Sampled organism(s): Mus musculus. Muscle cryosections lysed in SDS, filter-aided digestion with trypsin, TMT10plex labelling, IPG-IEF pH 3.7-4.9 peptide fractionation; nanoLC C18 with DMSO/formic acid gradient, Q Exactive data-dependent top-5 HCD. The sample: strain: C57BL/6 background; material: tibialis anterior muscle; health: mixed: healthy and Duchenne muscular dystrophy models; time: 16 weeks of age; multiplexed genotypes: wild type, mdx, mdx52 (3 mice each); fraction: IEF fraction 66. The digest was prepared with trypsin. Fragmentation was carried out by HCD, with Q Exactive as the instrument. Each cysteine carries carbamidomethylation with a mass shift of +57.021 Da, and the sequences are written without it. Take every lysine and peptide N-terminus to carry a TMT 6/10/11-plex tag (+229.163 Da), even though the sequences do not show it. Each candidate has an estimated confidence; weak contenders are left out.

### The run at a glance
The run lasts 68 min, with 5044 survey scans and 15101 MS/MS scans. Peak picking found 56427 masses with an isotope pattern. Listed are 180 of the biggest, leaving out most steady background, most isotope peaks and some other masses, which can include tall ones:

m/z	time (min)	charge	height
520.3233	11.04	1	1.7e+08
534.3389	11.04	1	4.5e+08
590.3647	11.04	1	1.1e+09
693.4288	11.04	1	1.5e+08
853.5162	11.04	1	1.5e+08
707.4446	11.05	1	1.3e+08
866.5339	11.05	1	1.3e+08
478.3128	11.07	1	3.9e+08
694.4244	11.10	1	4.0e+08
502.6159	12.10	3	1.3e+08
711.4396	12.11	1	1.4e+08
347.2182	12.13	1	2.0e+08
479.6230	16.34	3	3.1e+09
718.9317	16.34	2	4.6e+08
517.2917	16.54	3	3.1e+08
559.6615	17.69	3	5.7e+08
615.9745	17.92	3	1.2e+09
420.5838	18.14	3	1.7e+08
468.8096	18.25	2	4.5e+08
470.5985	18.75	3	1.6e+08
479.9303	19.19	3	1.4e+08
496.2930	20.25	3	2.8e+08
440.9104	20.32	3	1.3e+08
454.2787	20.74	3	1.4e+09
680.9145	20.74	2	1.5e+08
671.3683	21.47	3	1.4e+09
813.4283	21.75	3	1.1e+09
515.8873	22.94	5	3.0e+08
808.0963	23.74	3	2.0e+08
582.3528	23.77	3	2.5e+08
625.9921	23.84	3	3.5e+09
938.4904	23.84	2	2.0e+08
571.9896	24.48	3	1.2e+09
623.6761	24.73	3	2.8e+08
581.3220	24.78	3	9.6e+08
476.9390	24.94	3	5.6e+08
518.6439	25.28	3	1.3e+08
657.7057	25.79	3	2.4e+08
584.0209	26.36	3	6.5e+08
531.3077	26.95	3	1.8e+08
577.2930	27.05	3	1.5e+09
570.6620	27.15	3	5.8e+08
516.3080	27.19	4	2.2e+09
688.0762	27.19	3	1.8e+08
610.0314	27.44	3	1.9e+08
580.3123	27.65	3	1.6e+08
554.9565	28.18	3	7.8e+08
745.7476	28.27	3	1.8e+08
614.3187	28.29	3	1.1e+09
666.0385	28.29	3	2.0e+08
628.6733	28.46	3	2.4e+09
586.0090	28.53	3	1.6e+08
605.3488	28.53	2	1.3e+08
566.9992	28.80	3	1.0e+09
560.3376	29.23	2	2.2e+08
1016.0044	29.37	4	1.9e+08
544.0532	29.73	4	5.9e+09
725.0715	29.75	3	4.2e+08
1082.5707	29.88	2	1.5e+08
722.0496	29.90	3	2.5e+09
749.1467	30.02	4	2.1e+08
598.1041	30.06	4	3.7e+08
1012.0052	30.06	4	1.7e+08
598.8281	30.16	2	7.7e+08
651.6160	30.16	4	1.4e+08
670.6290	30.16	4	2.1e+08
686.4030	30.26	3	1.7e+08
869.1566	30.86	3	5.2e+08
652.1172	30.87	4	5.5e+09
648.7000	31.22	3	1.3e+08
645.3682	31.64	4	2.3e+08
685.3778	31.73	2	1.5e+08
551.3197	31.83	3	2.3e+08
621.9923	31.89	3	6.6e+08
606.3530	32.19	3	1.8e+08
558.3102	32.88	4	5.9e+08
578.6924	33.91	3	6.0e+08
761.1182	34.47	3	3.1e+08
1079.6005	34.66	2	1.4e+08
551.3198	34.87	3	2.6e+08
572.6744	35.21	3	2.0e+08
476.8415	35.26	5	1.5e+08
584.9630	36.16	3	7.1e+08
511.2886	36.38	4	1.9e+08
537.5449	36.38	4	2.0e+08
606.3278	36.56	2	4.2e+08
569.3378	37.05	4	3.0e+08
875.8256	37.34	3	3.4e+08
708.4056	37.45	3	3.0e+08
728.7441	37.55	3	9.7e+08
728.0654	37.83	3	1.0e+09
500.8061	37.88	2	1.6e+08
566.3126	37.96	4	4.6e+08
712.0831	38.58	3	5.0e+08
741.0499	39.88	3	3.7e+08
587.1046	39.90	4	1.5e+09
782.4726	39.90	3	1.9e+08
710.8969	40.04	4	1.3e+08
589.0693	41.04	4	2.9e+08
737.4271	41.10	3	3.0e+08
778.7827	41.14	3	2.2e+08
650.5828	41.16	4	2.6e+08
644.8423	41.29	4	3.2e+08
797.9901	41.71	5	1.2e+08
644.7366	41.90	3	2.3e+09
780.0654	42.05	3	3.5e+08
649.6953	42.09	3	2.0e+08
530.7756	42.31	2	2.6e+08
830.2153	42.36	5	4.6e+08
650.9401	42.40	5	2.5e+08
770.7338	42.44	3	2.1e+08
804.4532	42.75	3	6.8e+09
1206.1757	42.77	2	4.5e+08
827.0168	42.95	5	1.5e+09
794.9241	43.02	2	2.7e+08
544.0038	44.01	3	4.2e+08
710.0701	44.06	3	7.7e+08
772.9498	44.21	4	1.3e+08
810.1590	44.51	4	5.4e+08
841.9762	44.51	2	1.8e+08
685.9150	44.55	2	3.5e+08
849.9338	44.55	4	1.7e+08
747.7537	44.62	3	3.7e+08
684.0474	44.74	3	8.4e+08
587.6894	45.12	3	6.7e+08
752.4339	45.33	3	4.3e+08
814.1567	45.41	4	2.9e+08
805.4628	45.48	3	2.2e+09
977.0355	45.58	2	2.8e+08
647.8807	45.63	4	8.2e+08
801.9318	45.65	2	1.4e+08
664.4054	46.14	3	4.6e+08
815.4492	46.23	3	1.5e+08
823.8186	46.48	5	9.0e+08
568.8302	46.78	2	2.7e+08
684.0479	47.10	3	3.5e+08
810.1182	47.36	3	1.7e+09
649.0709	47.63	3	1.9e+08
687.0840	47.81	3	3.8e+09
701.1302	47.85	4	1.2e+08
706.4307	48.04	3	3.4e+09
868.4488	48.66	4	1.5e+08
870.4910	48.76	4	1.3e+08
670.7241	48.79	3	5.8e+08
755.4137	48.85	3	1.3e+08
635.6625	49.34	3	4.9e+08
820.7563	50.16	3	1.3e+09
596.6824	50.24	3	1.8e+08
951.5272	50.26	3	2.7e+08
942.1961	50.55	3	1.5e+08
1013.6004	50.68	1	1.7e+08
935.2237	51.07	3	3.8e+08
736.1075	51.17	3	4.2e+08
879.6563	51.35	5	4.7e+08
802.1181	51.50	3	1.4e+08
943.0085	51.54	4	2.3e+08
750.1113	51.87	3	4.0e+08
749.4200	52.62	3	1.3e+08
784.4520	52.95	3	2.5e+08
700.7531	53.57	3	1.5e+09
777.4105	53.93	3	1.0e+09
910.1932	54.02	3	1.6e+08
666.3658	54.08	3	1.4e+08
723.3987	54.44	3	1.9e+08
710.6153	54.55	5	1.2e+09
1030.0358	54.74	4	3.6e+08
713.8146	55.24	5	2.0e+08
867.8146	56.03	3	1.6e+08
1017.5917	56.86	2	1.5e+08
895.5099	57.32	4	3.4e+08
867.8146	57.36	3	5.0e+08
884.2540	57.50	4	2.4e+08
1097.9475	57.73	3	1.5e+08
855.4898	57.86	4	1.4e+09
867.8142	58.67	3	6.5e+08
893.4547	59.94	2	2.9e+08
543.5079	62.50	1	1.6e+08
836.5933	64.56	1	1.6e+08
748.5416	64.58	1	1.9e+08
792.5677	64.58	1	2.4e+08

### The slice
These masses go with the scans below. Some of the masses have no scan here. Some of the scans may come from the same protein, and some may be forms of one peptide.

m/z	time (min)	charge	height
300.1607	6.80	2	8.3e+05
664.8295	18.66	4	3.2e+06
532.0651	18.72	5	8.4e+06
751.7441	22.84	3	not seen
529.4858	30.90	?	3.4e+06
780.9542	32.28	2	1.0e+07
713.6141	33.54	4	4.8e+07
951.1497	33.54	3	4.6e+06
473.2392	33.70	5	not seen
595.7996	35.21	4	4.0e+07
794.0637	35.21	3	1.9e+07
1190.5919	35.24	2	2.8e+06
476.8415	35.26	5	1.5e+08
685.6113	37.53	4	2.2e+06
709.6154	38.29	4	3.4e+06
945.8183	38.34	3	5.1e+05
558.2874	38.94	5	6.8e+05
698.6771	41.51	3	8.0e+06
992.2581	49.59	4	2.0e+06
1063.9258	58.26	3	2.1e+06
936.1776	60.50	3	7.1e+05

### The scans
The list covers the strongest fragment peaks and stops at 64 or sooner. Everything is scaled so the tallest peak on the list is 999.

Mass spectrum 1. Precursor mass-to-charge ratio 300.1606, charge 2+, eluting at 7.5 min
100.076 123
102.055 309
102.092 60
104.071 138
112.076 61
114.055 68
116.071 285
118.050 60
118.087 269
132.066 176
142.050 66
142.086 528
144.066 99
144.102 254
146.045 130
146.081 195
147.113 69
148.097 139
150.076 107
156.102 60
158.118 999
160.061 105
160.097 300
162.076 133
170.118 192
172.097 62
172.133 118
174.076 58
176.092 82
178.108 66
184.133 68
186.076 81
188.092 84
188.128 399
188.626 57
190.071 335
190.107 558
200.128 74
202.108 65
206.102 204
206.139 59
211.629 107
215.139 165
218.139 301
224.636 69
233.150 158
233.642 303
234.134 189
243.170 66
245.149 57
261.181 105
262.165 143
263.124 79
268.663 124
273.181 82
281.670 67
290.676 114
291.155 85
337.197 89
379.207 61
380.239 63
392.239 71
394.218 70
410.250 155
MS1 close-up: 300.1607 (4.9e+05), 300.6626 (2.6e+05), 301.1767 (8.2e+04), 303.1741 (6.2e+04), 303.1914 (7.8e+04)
Interpretation: unknown

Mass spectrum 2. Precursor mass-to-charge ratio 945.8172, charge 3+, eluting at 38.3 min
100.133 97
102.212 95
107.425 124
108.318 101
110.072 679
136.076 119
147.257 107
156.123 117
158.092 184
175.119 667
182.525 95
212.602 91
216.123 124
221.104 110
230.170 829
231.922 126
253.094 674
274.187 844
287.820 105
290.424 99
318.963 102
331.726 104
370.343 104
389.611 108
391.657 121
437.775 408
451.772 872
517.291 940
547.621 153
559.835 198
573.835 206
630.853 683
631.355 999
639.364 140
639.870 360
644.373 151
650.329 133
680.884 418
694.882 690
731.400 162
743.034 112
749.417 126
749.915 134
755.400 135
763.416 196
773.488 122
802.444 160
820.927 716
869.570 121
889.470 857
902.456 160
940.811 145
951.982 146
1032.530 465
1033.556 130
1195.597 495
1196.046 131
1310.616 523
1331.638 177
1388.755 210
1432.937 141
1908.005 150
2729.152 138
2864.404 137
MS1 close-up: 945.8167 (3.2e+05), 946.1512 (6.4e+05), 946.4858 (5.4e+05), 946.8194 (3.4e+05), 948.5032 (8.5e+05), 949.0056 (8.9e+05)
Interpretation: GKEEMLNQHDYE(me)SASLQEVR
Probability: 90%
What each peak is:
631.355,b7 2+ isotope
517.291,b5 2+
451.772,b4 2+
889.470,y8
274.187,y2
230.170,cleaved tag
820.927,b10 2+
694.882,b8 2+
630.853,b7 2+
110.072,immonium H
253.094,int HD
175.119,y1
1310.616,y11
1195.597,y10
1032.530,y9
1388.755,b8
573.835,b6 2+
763.416,b9 2+
158.092,y1-NH3
731.400,y6
902.456,b11 2+
802.444,y7
644.373,y5
1033.556,b5
773.488,b3
136.076,immonium Y

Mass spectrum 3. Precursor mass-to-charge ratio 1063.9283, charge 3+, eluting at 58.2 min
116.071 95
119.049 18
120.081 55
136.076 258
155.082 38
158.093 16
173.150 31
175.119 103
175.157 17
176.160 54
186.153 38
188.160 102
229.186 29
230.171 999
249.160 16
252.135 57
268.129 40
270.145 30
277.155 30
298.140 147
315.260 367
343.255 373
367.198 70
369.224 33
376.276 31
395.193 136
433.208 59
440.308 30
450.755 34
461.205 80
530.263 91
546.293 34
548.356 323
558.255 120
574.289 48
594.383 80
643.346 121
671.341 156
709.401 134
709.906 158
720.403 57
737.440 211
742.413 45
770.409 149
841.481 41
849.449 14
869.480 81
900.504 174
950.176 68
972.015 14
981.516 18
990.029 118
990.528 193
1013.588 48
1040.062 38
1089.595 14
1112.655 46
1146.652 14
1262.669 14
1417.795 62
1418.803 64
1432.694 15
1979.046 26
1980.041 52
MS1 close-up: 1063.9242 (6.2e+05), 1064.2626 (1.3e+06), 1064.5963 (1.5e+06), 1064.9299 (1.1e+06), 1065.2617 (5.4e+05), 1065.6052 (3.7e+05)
Interpretation: LPPGE(me)YIVVPSTFEPNKEGDFLLR
Probability: 90%
What each peak is:
230.171,cleaved tag
343.255,b1
315.260,a1
548.356,y4
136.076,immonium Y
737.440,b5
990.528,y15 2+ isotope
900.504,b6
709.906,y10 2+ isotope
671.341,int PPGE(me)YI
298.140,int PGE(me)
395.193,int PPGE(me)
709.401,y10 2+
558.255,int PPGE(me)Y
990.029,y15 2+
175.119,y1
461.205,int PGE(me)Y
594.383,b4
1418.803,y10 isotope
1417.795,y10
433.208,int PSTF
720.403,y6
252.135,int PPG
120.081,immonium F
1980.041,y15 isotope
1013.588,b7
574.289,int PGE(me)YI
1112.655,b8
155.082,int PG
277.155,int YI
440.308,b2
1979.046,y15
981.516,y15-NH3 2+
249.160,int YI-CO
158.093,y1-NH3
849.449,y7

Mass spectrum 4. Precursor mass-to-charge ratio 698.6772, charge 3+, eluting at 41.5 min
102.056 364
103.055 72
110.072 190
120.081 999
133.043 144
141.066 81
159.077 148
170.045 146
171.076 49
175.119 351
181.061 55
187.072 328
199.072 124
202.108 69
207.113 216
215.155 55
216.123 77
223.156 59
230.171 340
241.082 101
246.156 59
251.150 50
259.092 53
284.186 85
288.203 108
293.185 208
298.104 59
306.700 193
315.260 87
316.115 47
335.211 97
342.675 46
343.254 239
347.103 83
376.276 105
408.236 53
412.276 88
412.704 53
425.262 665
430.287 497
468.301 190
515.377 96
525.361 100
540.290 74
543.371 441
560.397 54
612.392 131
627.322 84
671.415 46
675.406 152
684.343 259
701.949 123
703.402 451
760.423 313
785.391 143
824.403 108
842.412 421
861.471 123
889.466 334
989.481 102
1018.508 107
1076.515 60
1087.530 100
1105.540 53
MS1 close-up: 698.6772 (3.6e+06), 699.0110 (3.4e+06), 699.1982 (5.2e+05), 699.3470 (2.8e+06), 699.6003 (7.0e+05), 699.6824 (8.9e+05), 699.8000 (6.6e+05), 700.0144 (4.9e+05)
Interpretation: LSLCGEESFGTGSDHIR
Probability: 99%
What each peak is:
120.081,immonium F
425.262,y3
430.287,b2
703.402,b4
543.371,b3
842.412,y8
102.056,immonium E
175.119,y1
230.171,cleaved tag
889.466,b6
187.072,int GE
760.423,b5
684.343,y6
343.254,b1
110.072,immonium H
675.406,a4
159.077,int GT
133.043,immonium C(cam)
785.391,y7
861.471,a6
824.403,y8-H2O
288.203,y2
1018.508,b7
989.481,y9
241.082,int EE-H2O
1087.530,b8-H2O
525.361,b3-H2O
515.377,a3
412.276,b2-H2O
315.260,a1
627.322,y5
347.103,int CGE
141.066,int GT-H2O
540.290,y4
1076.515,y10
298.104,int GEE-H2O
223.156,int HI-CO
259.092,int EE
412.704,y8-H2O 2+
1105.540,b8
408.236,y3-NH3
251.150,int HI
316.115,int GEE
342.675,y6 2+

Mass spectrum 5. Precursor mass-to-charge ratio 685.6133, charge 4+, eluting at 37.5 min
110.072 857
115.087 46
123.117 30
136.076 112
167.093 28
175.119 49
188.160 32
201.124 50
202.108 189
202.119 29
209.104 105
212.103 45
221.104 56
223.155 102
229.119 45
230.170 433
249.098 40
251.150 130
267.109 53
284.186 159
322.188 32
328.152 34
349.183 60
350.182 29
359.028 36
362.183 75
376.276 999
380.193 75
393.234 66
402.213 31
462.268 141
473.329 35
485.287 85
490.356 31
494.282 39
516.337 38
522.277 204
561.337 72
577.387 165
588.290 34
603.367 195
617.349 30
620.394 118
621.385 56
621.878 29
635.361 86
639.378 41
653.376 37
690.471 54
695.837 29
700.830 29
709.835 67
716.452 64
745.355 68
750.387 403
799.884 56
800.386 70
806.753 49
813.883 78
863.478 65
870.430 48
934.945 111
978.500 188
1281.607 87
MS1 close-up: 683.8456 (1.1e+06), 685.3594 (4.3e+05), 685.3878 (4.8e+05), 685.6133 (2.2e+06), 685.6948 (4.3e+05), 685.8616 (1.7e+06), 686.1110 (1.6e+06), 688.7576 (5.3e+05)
Interpretation: YEIDLDTSDHAHLEHISRK via the M+2 peak
Probability: 99%
What each peak is:
376.276,y1
110.072,immonium H
230.170,cleaved tag
750.387,b4
522.277,b2
978.500,b6
251.150,int HL
136.076,immonium Y
934.945,b14 2+
209.104,int HA
223.155,int HL-CO
1281.607,b9
635.361,b3
813.883,b12 2+
380.193,int HLE
362.183,int HLE-H2O
745.355,b11 2+
709.835,b10 2+
393.234,b1
863.478,b5
267.109,int EH
201.124,int IS
870.430,b13 2+
229.119,int ID
249.098,int EH-H2O
494.282,a2
322.188,int AHL
617.349,b3-H2O
700.830,b10-H2O 2+

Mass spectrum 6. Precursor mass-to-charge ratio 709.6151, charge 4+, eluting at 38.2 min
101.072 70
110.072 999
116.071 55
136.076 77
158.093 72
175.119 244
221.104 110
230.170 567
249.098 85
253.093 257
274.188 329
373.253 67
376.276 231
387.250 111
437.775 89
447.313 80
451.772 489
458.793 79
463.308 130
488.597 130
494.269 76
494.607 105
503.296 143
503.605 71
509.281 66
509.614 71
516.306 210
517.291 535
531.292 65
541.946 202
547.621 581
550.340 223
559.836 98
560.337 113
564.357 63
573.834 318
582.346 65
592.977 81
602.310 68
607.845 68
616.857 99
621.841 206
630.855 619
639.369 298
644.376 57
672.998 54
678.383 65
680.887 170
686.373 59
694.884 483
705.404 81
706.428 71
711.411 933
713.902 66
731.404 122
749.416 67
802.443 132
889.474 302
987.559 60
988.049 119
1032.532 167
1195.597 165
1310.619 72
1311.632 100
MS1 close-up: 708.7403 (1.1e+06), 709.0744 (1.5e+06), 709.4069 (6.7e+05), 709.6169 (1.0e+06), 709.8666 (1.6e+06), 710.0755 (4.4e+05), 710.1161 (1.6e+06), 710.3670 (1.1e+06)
The same neutral mass as scan 2, at another charge and at about the same time. The peaks in common include that scan's y2, y5, y6, y7, y8, y9, y10 and y11.
Interpretation: GKEEMLNQHDYE(me)SASLQEVR
Probability: 90%
What each peak is:
110.072,immonium H
630.855,b7 2+
547.621,b10 3+
230.170,cleaved tag
517.291,b5 2+
451.772,b4 2+
694.884,b8 2+
274.188,y2
573.834,b6 2+
889.474,y8
253.093,int HD
175.119,y1
1032.532,y9
1195.597,y10
802.443,y7
731.404,y6
387.250,b3 2+
1311.632,y11 isotope
136.076,immonium Y
158.093,y1-NH3
1310.619,y11
509.614,b9 3+ isotope
101.072,immonium Q
509.281,b9 3+
531.292,y4
686.373,b8-NH3 2+
644.376,y5

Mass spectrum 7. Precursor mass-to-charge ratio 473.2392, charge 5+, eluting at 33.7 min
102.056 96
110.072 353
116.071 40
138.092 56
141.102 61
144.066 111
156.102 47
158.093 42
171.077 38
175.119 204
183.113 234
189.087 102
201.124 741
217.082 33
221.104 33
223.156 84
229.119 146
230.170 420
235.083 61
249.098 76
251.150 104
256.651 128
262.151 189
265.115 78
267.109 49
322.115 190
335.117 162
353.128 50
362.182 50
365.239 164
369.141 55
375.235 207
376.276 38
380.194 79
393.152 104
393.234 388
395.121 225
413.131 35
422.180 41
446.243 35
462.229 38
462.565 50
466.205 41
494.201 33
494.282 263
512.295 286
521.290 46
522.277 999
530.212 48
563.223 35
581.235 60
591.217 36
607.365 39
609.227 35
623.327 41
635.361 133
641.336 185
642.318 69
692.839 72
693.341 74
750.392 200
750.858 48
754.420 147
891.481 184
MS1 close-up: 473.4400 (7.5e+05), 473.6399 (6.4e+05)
Interpretation: YEIDLDTSD(-h2o)HAHLEHISR
Probability: 60%
Lower-ranked matches: YEIDLDTS(-h2o)DHAHLEHISR - 25%; anything else - 15%
What each peak is under the best match:
522.277,b2
201.124,int IS
230.170,cleaved tag
393.234,b1
110.072,immonium H
512.295,y4
494.282,a2
183.113,int IS-H2O
375.235,y3
175.119,y1
750.392,b4
322.115,int SD(-h2o)H
262.151,y2
641.336,y5
891.481,y7
365.239,a1
754.420,y6
229.119,int ID
635.361,b3
256.651,y4 2+
251.150,int HL
393.152,int SD(-h2o)HA
189.087,int TS
102.056,immonium E
223.156,int HL-CO
380.194,int HLE
249.098,int EH-H2O
693.341,y12 2+ isotope
692.839,y12 2+
642.318,y11 2+
235.083,int D(-h2o)H
362.182,int HLE-H2O
462.565,y12 3+ isotope
267.109,int EH
158.093,y1-NH3
623.327,y5-H2O
607.365,a3
171.077,int TS-H2O
462.229,y12 3+
446.243,y7 2+
217.082,int DT

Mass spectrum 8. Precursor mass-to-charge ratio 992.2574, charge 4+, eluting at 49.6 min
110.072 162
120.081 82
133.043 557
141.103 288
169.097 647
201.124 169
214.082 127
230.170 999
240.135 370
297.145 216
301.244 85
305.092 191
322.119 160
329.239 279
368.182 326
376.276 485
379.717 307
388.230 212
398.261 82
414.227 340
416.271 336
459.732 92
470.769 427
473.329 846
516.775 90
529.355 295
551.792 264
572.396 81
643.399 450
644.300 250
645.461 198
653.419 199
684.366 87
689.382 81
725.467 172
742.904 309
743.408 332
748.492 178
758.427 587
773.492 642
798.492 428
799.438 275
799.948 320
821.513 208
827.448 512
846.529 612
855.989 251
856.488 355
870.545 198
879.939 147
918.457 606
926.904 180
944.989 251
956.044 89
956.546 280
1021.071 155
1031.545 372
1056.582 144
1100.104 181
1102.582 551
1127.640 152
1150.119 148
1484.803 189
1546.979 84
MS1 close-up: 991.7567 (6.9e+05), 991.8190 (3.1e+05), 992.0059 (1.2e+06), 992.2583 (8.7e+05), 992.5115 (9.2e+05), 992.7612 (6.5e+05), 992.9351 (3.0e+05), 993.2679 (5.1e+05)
Interpretation: VSLNDCLACSGCVTSAETVLITQQSHEELRK via the M+2 peak
Probability: 99%
What each peak is:
230.170,cleaved tag
918.457,b6
758.427,b5
133.043,immonium C(cam)
1102.582,b8
376.276,y1
643.399,b4
1031.545,b7
856.488,y12 2+ isotope
416.271,b2
743.408,y10 2+ isotope
742.904,y10 2+
529.355,b3
956.546,y14 2+ isotope
329.239,b1
855.989,y12 2+
645.461,y3
305.092,int CSG
1484.803,y10
110.072,immonium H
1127.640,y7
1150.119,y18 2+
956.044,y14 2+
301.244,a1
398.261,b2-H2O

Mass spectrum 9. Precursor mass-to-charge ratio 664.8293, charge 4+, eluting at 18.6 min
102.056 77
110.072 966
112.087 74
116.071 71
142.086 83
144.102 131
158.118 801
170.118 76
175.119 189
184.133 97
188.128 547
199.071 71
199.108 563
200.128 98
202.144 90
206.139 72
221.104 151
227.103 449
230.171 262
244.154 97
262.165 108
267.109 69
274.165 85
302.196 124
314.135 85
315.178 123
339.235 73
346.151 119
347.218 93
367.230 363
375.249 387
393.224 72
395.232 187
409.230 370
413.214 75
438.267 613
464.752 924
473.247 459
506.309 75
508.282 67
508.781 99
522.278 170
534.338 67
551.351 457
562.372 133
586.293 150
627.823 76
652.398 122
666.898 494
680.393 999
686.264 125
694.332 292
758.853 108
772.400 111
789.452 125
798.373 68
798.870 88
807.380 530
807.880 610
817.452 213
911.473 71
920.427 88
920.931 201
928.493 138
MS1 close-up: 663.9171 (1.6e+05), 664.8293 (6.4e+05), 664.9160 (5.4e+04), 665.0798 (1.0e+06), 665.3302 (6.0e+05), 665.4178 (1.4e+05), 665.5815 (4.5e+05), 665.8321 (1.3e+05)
Interpretation: HALEHPEPESEQN(deam)GLERPGSGR
Probability: 98%
What each peak is:
680.393,b4
110.072,immonium H
464.752,y9 2+
438.267,b2
199.108,int PE-CO
473.247,y5
551.351,b3
227.103,int PE
409.230,b5 2+
367.230,b1
694.332,y13 2+
230.171,cleaved tag
817.452,b5
175.119,y1
522.278,b7 2+
586.293,y11 2+
928.493,y9
686.264,int PESEQN(deam)
315.178,y6 2+
652.398,a4
758.853,y14 2+
920.427,y17 2+
314.135,int PES
102.056,immonium E
112.087,immonium R-NH3
339.235,a1
911.473,y9-NH3
267.109,int EH

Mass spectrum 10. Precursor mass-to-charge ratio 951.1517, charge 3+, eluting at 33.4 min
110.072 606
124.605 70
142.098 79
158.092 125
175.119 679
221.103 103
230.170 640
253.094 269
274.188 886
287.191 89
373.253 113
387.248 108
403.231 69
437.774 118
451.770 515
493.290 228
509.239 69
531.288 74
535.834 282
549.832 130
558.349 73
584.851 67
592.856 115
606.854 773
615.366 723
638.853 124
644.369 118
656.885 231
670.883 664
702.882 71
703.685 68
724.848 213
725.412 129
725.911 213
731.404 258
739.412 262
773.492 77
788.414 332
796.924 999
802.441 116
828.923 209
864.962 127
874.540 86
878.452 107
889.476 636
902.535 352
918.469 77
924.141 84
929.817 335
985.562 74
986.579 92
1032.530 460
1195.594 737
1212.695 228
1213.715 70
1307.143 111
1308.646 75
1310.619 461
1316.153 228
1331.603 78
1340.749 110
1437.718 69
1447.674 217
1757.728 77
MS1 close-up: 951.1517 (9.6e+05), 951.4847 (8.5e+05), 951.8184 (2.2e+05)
Against scan 6, the neutral mass is about 16.00 Da heavier. The peaks in common include scan 6's y4, y5, y6, y7, y8, y9, y10 and y11. Moved by the same mass, divided by the ion's charge: that scan's b7 2+ to 638.853, b8 2+ to 702.882.
Interpretation: GKEEM(ox)LNQHDYE(me)SASLQEVR
Probability: 90%
What each peak is:
274.188,y2
1195.594,y10
175.119,y1
230.170,cleaved tag
889.476,y8
110.072,immonium H
451.770,b4 2+
1310.619,y11
1032.530,y9
902.535,b4
929.817,parent-CH4SO 3+
253.094,int HD
731.404,y6
1212.695,b7-CH4SO
1447.674,y12
828.923,b10 2+
158.092,y1-NH3
638.853,b7 2+
644.369,y5
802.441,y7
1340.749,b8-CH4SO
387.248,b3 2+
287.191,b1
874.540,a4
773.492,b3
531.288,y4
702.882,b8 2+
403.231,y3

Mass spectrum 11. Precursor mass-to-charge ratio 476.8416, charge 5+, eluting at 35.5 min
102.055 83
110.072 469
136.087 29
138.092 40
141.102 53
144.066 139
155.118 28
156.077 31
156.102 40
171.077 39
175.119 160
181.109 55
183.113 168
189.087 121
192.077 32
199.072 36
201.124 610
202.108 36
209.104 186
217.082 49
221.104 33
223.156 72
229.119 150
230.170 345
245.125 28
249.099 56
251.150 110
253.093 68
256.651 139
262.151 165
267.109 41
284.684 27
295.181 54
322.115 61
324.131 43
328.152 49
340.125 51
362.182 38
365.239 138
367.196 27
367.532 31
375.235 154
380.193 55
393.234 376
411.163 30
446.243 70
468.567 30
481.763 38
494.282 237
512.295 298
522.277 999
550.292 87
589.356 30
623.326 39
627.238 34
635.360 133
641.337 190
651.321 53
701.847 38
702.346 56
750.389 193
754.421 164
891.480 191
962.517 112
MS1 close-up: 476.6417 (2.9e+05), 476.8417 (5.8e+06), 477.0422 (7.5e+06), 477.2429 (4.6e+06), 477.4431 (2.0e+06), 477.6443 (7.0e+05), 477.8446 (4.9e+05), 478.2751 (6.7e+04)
Interpretation: YEIDLDTSDHAHLEHISR
Probability: 99%
What each peak is:
522.277,b2
201.124,int IS
110.072,immonium H
393.234,b1
230.170,cleaved tag
512.295,y4
494.282,a2
750.389,b4
891.480,y7
641.337,y5
209.104,int HA
183.113,int IS-H2O
262.151,y2
754.421,y6
175.119,y1
375.235,y3
229.119,int ID
256.651,y4 2+
365.239,a1
635.360,b3
189.087,int TS
962.517,y8
251.150,int HL
550.292,y9 2+
102.055,immonium E
223.156,int HL-CO
446.243,y7 2+
253.093,int DH
322.115,int SDH-H2O
702.346,y12 2+ isotope
249.099,int EH-H2O
181.109,int HA-CO
380.193,int HLE
651.321,y11 2+
340.125,int SDH
217.082,int DT
324.131,int DHA
267.109,int EH
623.326,y5-H2O
171.077,int TS-H2O
481.763,y8 2+
362.182,int HLE-H2O
701.847,y12 2+
199.072,int DT-H2O
367.532,y9 3+ isotope
411.163,int SDHA
245.125,y2-NH3
367.196,y9 3+

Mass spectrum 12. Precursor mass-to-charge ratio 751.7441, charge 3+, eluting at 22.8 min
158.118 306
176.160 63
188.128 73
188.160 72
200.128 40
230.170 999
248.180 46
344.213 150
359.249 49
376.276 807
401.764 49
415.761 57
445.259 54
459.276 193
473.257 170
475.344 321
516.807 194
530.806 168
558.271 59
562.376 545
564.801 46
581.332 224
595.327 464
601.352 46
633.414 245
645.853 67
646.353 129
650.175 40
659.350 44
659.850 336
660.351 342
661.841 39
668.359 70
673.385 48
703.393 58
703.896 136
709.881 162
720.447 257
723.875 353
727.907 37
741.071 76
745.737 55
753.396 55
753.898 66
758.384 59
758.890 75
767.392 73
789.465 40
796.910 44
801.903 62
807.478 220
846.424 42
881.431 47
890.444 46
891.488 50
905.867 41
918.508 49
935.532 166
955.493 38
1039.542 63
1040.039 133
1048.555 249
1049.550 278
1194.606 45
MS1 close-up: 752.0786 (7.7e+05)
Interpretation: NEKSE(me)EEQSSASVK
Probability: 85%
Lower-ranked matches: anything else - 15%
What each peak is:
230.170,cleaved tag
376.276,y1
562.376,y3
595.327,b6 2+
723.875,b8 2+
660.351,b7 2+ isotope
659.850,b7 2+
475.344,y2
720.447,y5
633.414,y4
807.478,y6
459.276,b4 2+
473.257,b2
530.806,b5 2+
935.532,y7
344.213,b1
758.890,b9-H2O 2+ isotope
767.392,b9 2+
801.903,b10-H2O 2+
758.384,b9-H2O 2+
415.761,b3 2+
745.737,parent-H2O 3+
445.259,a2
359.249,y1-NH3
918.508,y7-NH3
881.431,b12-NH3 2+
846.424,b11 2+
789.465,y6-H2O

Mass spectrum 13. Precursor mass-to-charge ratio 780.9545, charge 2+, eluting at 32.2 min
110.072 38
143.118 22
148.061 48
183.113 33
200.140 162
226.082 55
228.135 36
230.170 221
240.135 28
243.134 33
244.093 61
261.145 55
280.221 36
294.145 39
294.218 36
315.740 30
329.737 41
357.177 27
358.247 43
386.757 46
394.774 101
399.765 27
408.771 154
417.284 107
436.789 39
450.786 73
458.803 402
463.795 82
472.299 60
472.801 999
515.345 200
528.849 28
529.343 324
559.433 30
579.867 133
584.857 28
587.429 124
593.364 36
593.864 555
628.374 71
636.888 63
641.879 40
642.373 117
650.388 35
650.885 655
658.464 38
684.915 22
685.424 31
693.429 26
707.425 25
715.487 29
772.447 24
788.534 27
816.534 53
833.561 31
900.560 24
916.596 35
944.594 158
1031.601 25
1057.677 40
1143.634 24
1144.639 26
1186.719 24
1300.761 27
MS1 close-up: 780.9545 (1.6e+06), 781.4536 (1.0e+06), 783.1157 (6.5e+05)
Interpretation: KAGTQIENIE
Probability: 99%
What each peak is:
472.801,b5 2+
650.885,b8 2+
593.864,b7 2+
529.343,b6 2+
230.170,cleaved tag
200.140,int NI-CO
944.594,b5
587.429,b1
642.373,b8-NH3 2+
463.795,b5-H2O 2+
244.093,int EN
226.082,int EN-H2O
261.145,y2
816.534,b4
148.061,y1
641.879,b8-H2O 2+
1057.677,b6
658.464,b2
228.135,int NI
916.596,a5
243.134,y2-H2O
559.433,a1
715.487,b3
584.857,b7-H2O 2+
357.177,y3-H2O
1300.761,b8
707.425,b9 2+
772.447,parent-NH3 2+
1186.719,b7

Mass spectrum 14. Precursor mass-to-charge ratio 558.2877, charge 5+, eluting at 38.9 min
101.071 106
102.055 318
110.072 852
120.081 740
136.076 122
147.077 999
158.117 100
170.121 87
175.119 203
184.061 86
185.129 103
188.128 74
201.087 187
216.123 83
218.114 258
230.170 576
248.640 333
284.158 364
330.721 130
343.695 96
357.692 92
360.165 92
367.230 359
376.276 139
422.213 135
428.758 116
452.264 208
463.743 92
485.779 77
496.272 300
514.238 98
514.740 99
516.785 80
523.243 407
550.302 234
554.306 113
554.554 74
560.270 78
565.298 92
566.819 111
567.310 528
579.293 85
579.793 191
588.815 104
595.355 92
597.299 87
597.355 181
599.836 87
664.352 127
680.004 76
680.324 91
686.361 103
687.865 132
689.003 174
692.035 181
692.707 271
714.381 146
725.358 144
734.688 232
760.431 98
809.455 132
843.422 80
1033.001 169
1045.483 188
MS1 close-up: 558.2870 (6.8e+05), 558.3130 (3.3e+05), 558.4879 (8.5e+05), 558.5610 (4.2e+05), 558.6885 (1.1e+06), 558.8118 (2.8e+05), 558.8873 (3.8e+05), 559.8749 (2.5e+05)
Interpretation: HEAFESDLAAHQDRVEHIAALAQ
Probability: 99%
What each peak is:
147.077,y1
110.072,immonium H
120.081,immonium F
230.170,cleaved tag
567.310,b3
523.243,b7 2+
284.158,b3 2+
367.230,b1
248.640,b2 2+
102.055,immonium E
496.272,b2
218.114,y2
734.688,b17 3+
1045.483,b7
201.087,y2-NH3
689.003,b16 3+
1033.001,b16 2+
714.381,b4
422.213,b5 2+
101.071,immonium Q
185.129,int LA
514.740,b7-H2O 2+ isotope
514.238,b7-H2O 2+
357.692,b4 2+
843.422,b5

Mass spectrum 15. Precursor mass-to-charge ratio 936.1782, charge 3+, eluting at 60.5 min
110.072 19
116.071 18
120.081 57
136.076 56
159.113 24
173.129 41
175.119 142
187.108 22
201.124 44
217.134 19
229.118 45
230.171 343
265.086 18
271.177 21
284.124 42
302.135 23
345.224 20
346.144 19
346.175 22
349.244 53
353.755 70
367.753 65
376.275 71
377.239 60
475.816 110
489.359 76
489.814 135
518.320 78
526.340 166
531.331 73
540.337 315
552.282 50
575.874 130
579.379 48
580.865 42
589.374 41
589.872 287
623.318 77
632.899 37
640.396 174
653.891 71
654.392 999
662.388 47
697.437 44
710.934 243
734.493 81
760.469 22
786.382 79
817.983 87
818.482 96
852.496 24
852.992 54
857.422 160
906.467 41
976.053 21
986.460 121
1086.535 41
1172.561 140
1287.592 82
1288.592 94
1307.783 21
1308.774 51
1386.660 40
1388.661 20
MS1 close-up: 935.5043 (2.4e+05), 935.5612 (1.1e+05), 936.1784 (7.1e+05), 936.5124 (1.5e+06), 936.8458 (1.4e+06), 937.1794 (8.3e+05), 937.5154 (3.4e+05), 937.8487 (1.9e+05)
Interpretation: FKPFTVEIVDSVEAYATM(diox)LR
Probability: 85%
Lower-ranked matches: anything else - 15%
What each peak is:
654.392,b7 2+
230.171,cleaved tag
540.337,b5 2+
589.872,b6 2+
710.934,b8 2+
857.422,y7
175.119,y1
1172.561,y10
489.814,b4 2+
986.460,y8
818.482,b10 2+ isotope
1288.592,y11 isotope
817.983,b10 2+
1287.592,y11
734.493,b2
786.382,y6
623.318,y5
531.331,b5-H2O 2+
367.753,b2 2+
377.239,b1
120.081,immonium F
136.076,immonium Y
852.992,b11-NH3 2+
349.244,a1
552.282,y4
229.118,int VE
201.124,int TV
284.124,int VDS-H2O
580.865,b6-H2O 2+
173.129,int TV-CO
1386.660,y12
852.496,b11-H2O 2+
159.113,int SV-CO
302.135,int VDS
346.175,int PFT
187.108,int SV
760.469,b9 2+
271.177,y2-NH3
1307.783,b7
265.086,int TM(diox)

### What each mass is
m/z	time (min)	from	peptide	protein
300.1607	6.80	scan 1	not assigned	-
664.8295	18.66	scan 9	HALEHPEPESEQN(deam)GLERPGSGR	Ankrd2
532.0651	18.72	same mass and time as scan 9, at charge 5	HALEHPEPESEQN(deam)GLERPGSGR	Ankrd2
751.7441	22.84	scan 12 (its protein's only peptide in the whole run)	NEKSE(me)EEQSSASVK	Hnrnpc (rests on one peptide)
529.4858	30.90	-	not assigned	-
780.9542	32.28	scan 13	KAGTQIENIE	Actn3 (or a close relative)
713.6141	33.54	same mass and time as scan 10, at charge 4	GKEEM(ox)LNQHDYE(me)SASLQEVR	Actn3
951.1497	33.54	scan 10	GKEEM(ox)LNQHDYE(me)SASLQEVR	Actn3
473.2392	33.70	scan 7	YEIDLDTSD(-h2o)HAHLEHISR (site uncertain)	Pfkm
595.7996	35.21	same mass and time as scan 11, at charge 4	YEIDLDTSDHAHLEHISR	Pfkm
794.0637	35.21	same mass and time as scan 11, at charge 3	YEIDLDTSDHAHLEHISR	Pfkm
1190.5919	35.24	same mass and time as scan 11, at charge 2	YEIDLDTSDHAHLEHISR	Pfkm
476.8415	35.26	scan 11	YEIDLDTSDHAHLEHISR	Pfkm
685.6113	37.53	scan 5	YEIDLDTSDHAHLEHISRK via the M+2 peak	Pfkm
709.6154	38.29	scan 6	GKEEMLNQHDYE(me)SASLQEVR	Actn3
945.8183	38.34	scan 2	GKEEMLNQHDYE(me)SASLQEVR	Actn3
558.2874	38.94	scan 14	HEAFESDLAAHQDRVEHIAALAQ	Actn3
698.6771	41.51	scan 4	LSLCGEESFGTGSDHIR	Pgm1
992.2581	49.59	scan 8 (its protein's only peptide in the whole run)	VSLNDCLACSGCVTSAETVLITQQSHEELRK via the M+2 peak	Ciao3 (rests on one peptide)
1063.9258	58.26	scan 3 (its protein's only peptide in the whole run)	LPPGE(me)YIVVPSTFEPNKEGDFLLR	Capn1 (rests on one peptide)
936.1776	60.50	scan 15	FKPFTVEIVDSVEAYATM(diox)LR	Pgm1

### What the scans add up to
- Scans 2, 6, 10, 13 and 14: 3 peptides of Alpha-actinin-3 (Actn3, O88990). These scans cover residues 60-69, 425-444 and 450-472 of its 900 residues. 1 of the peptides could also come from a close relative.
- Scans 4 and 15: 2 peptides of Phosphoglucomutase-1 (Pgm1, Q9D0F9). These scans cover residues 181-200 and 371-387 of its 562 residues.
- Scans 5, 7 and 11: 2 peptides of ATP-dependent 6-phosphofructokinase, muscle type (Pfkm, P47857). These scans cover residues 755-773 of its 780 residues.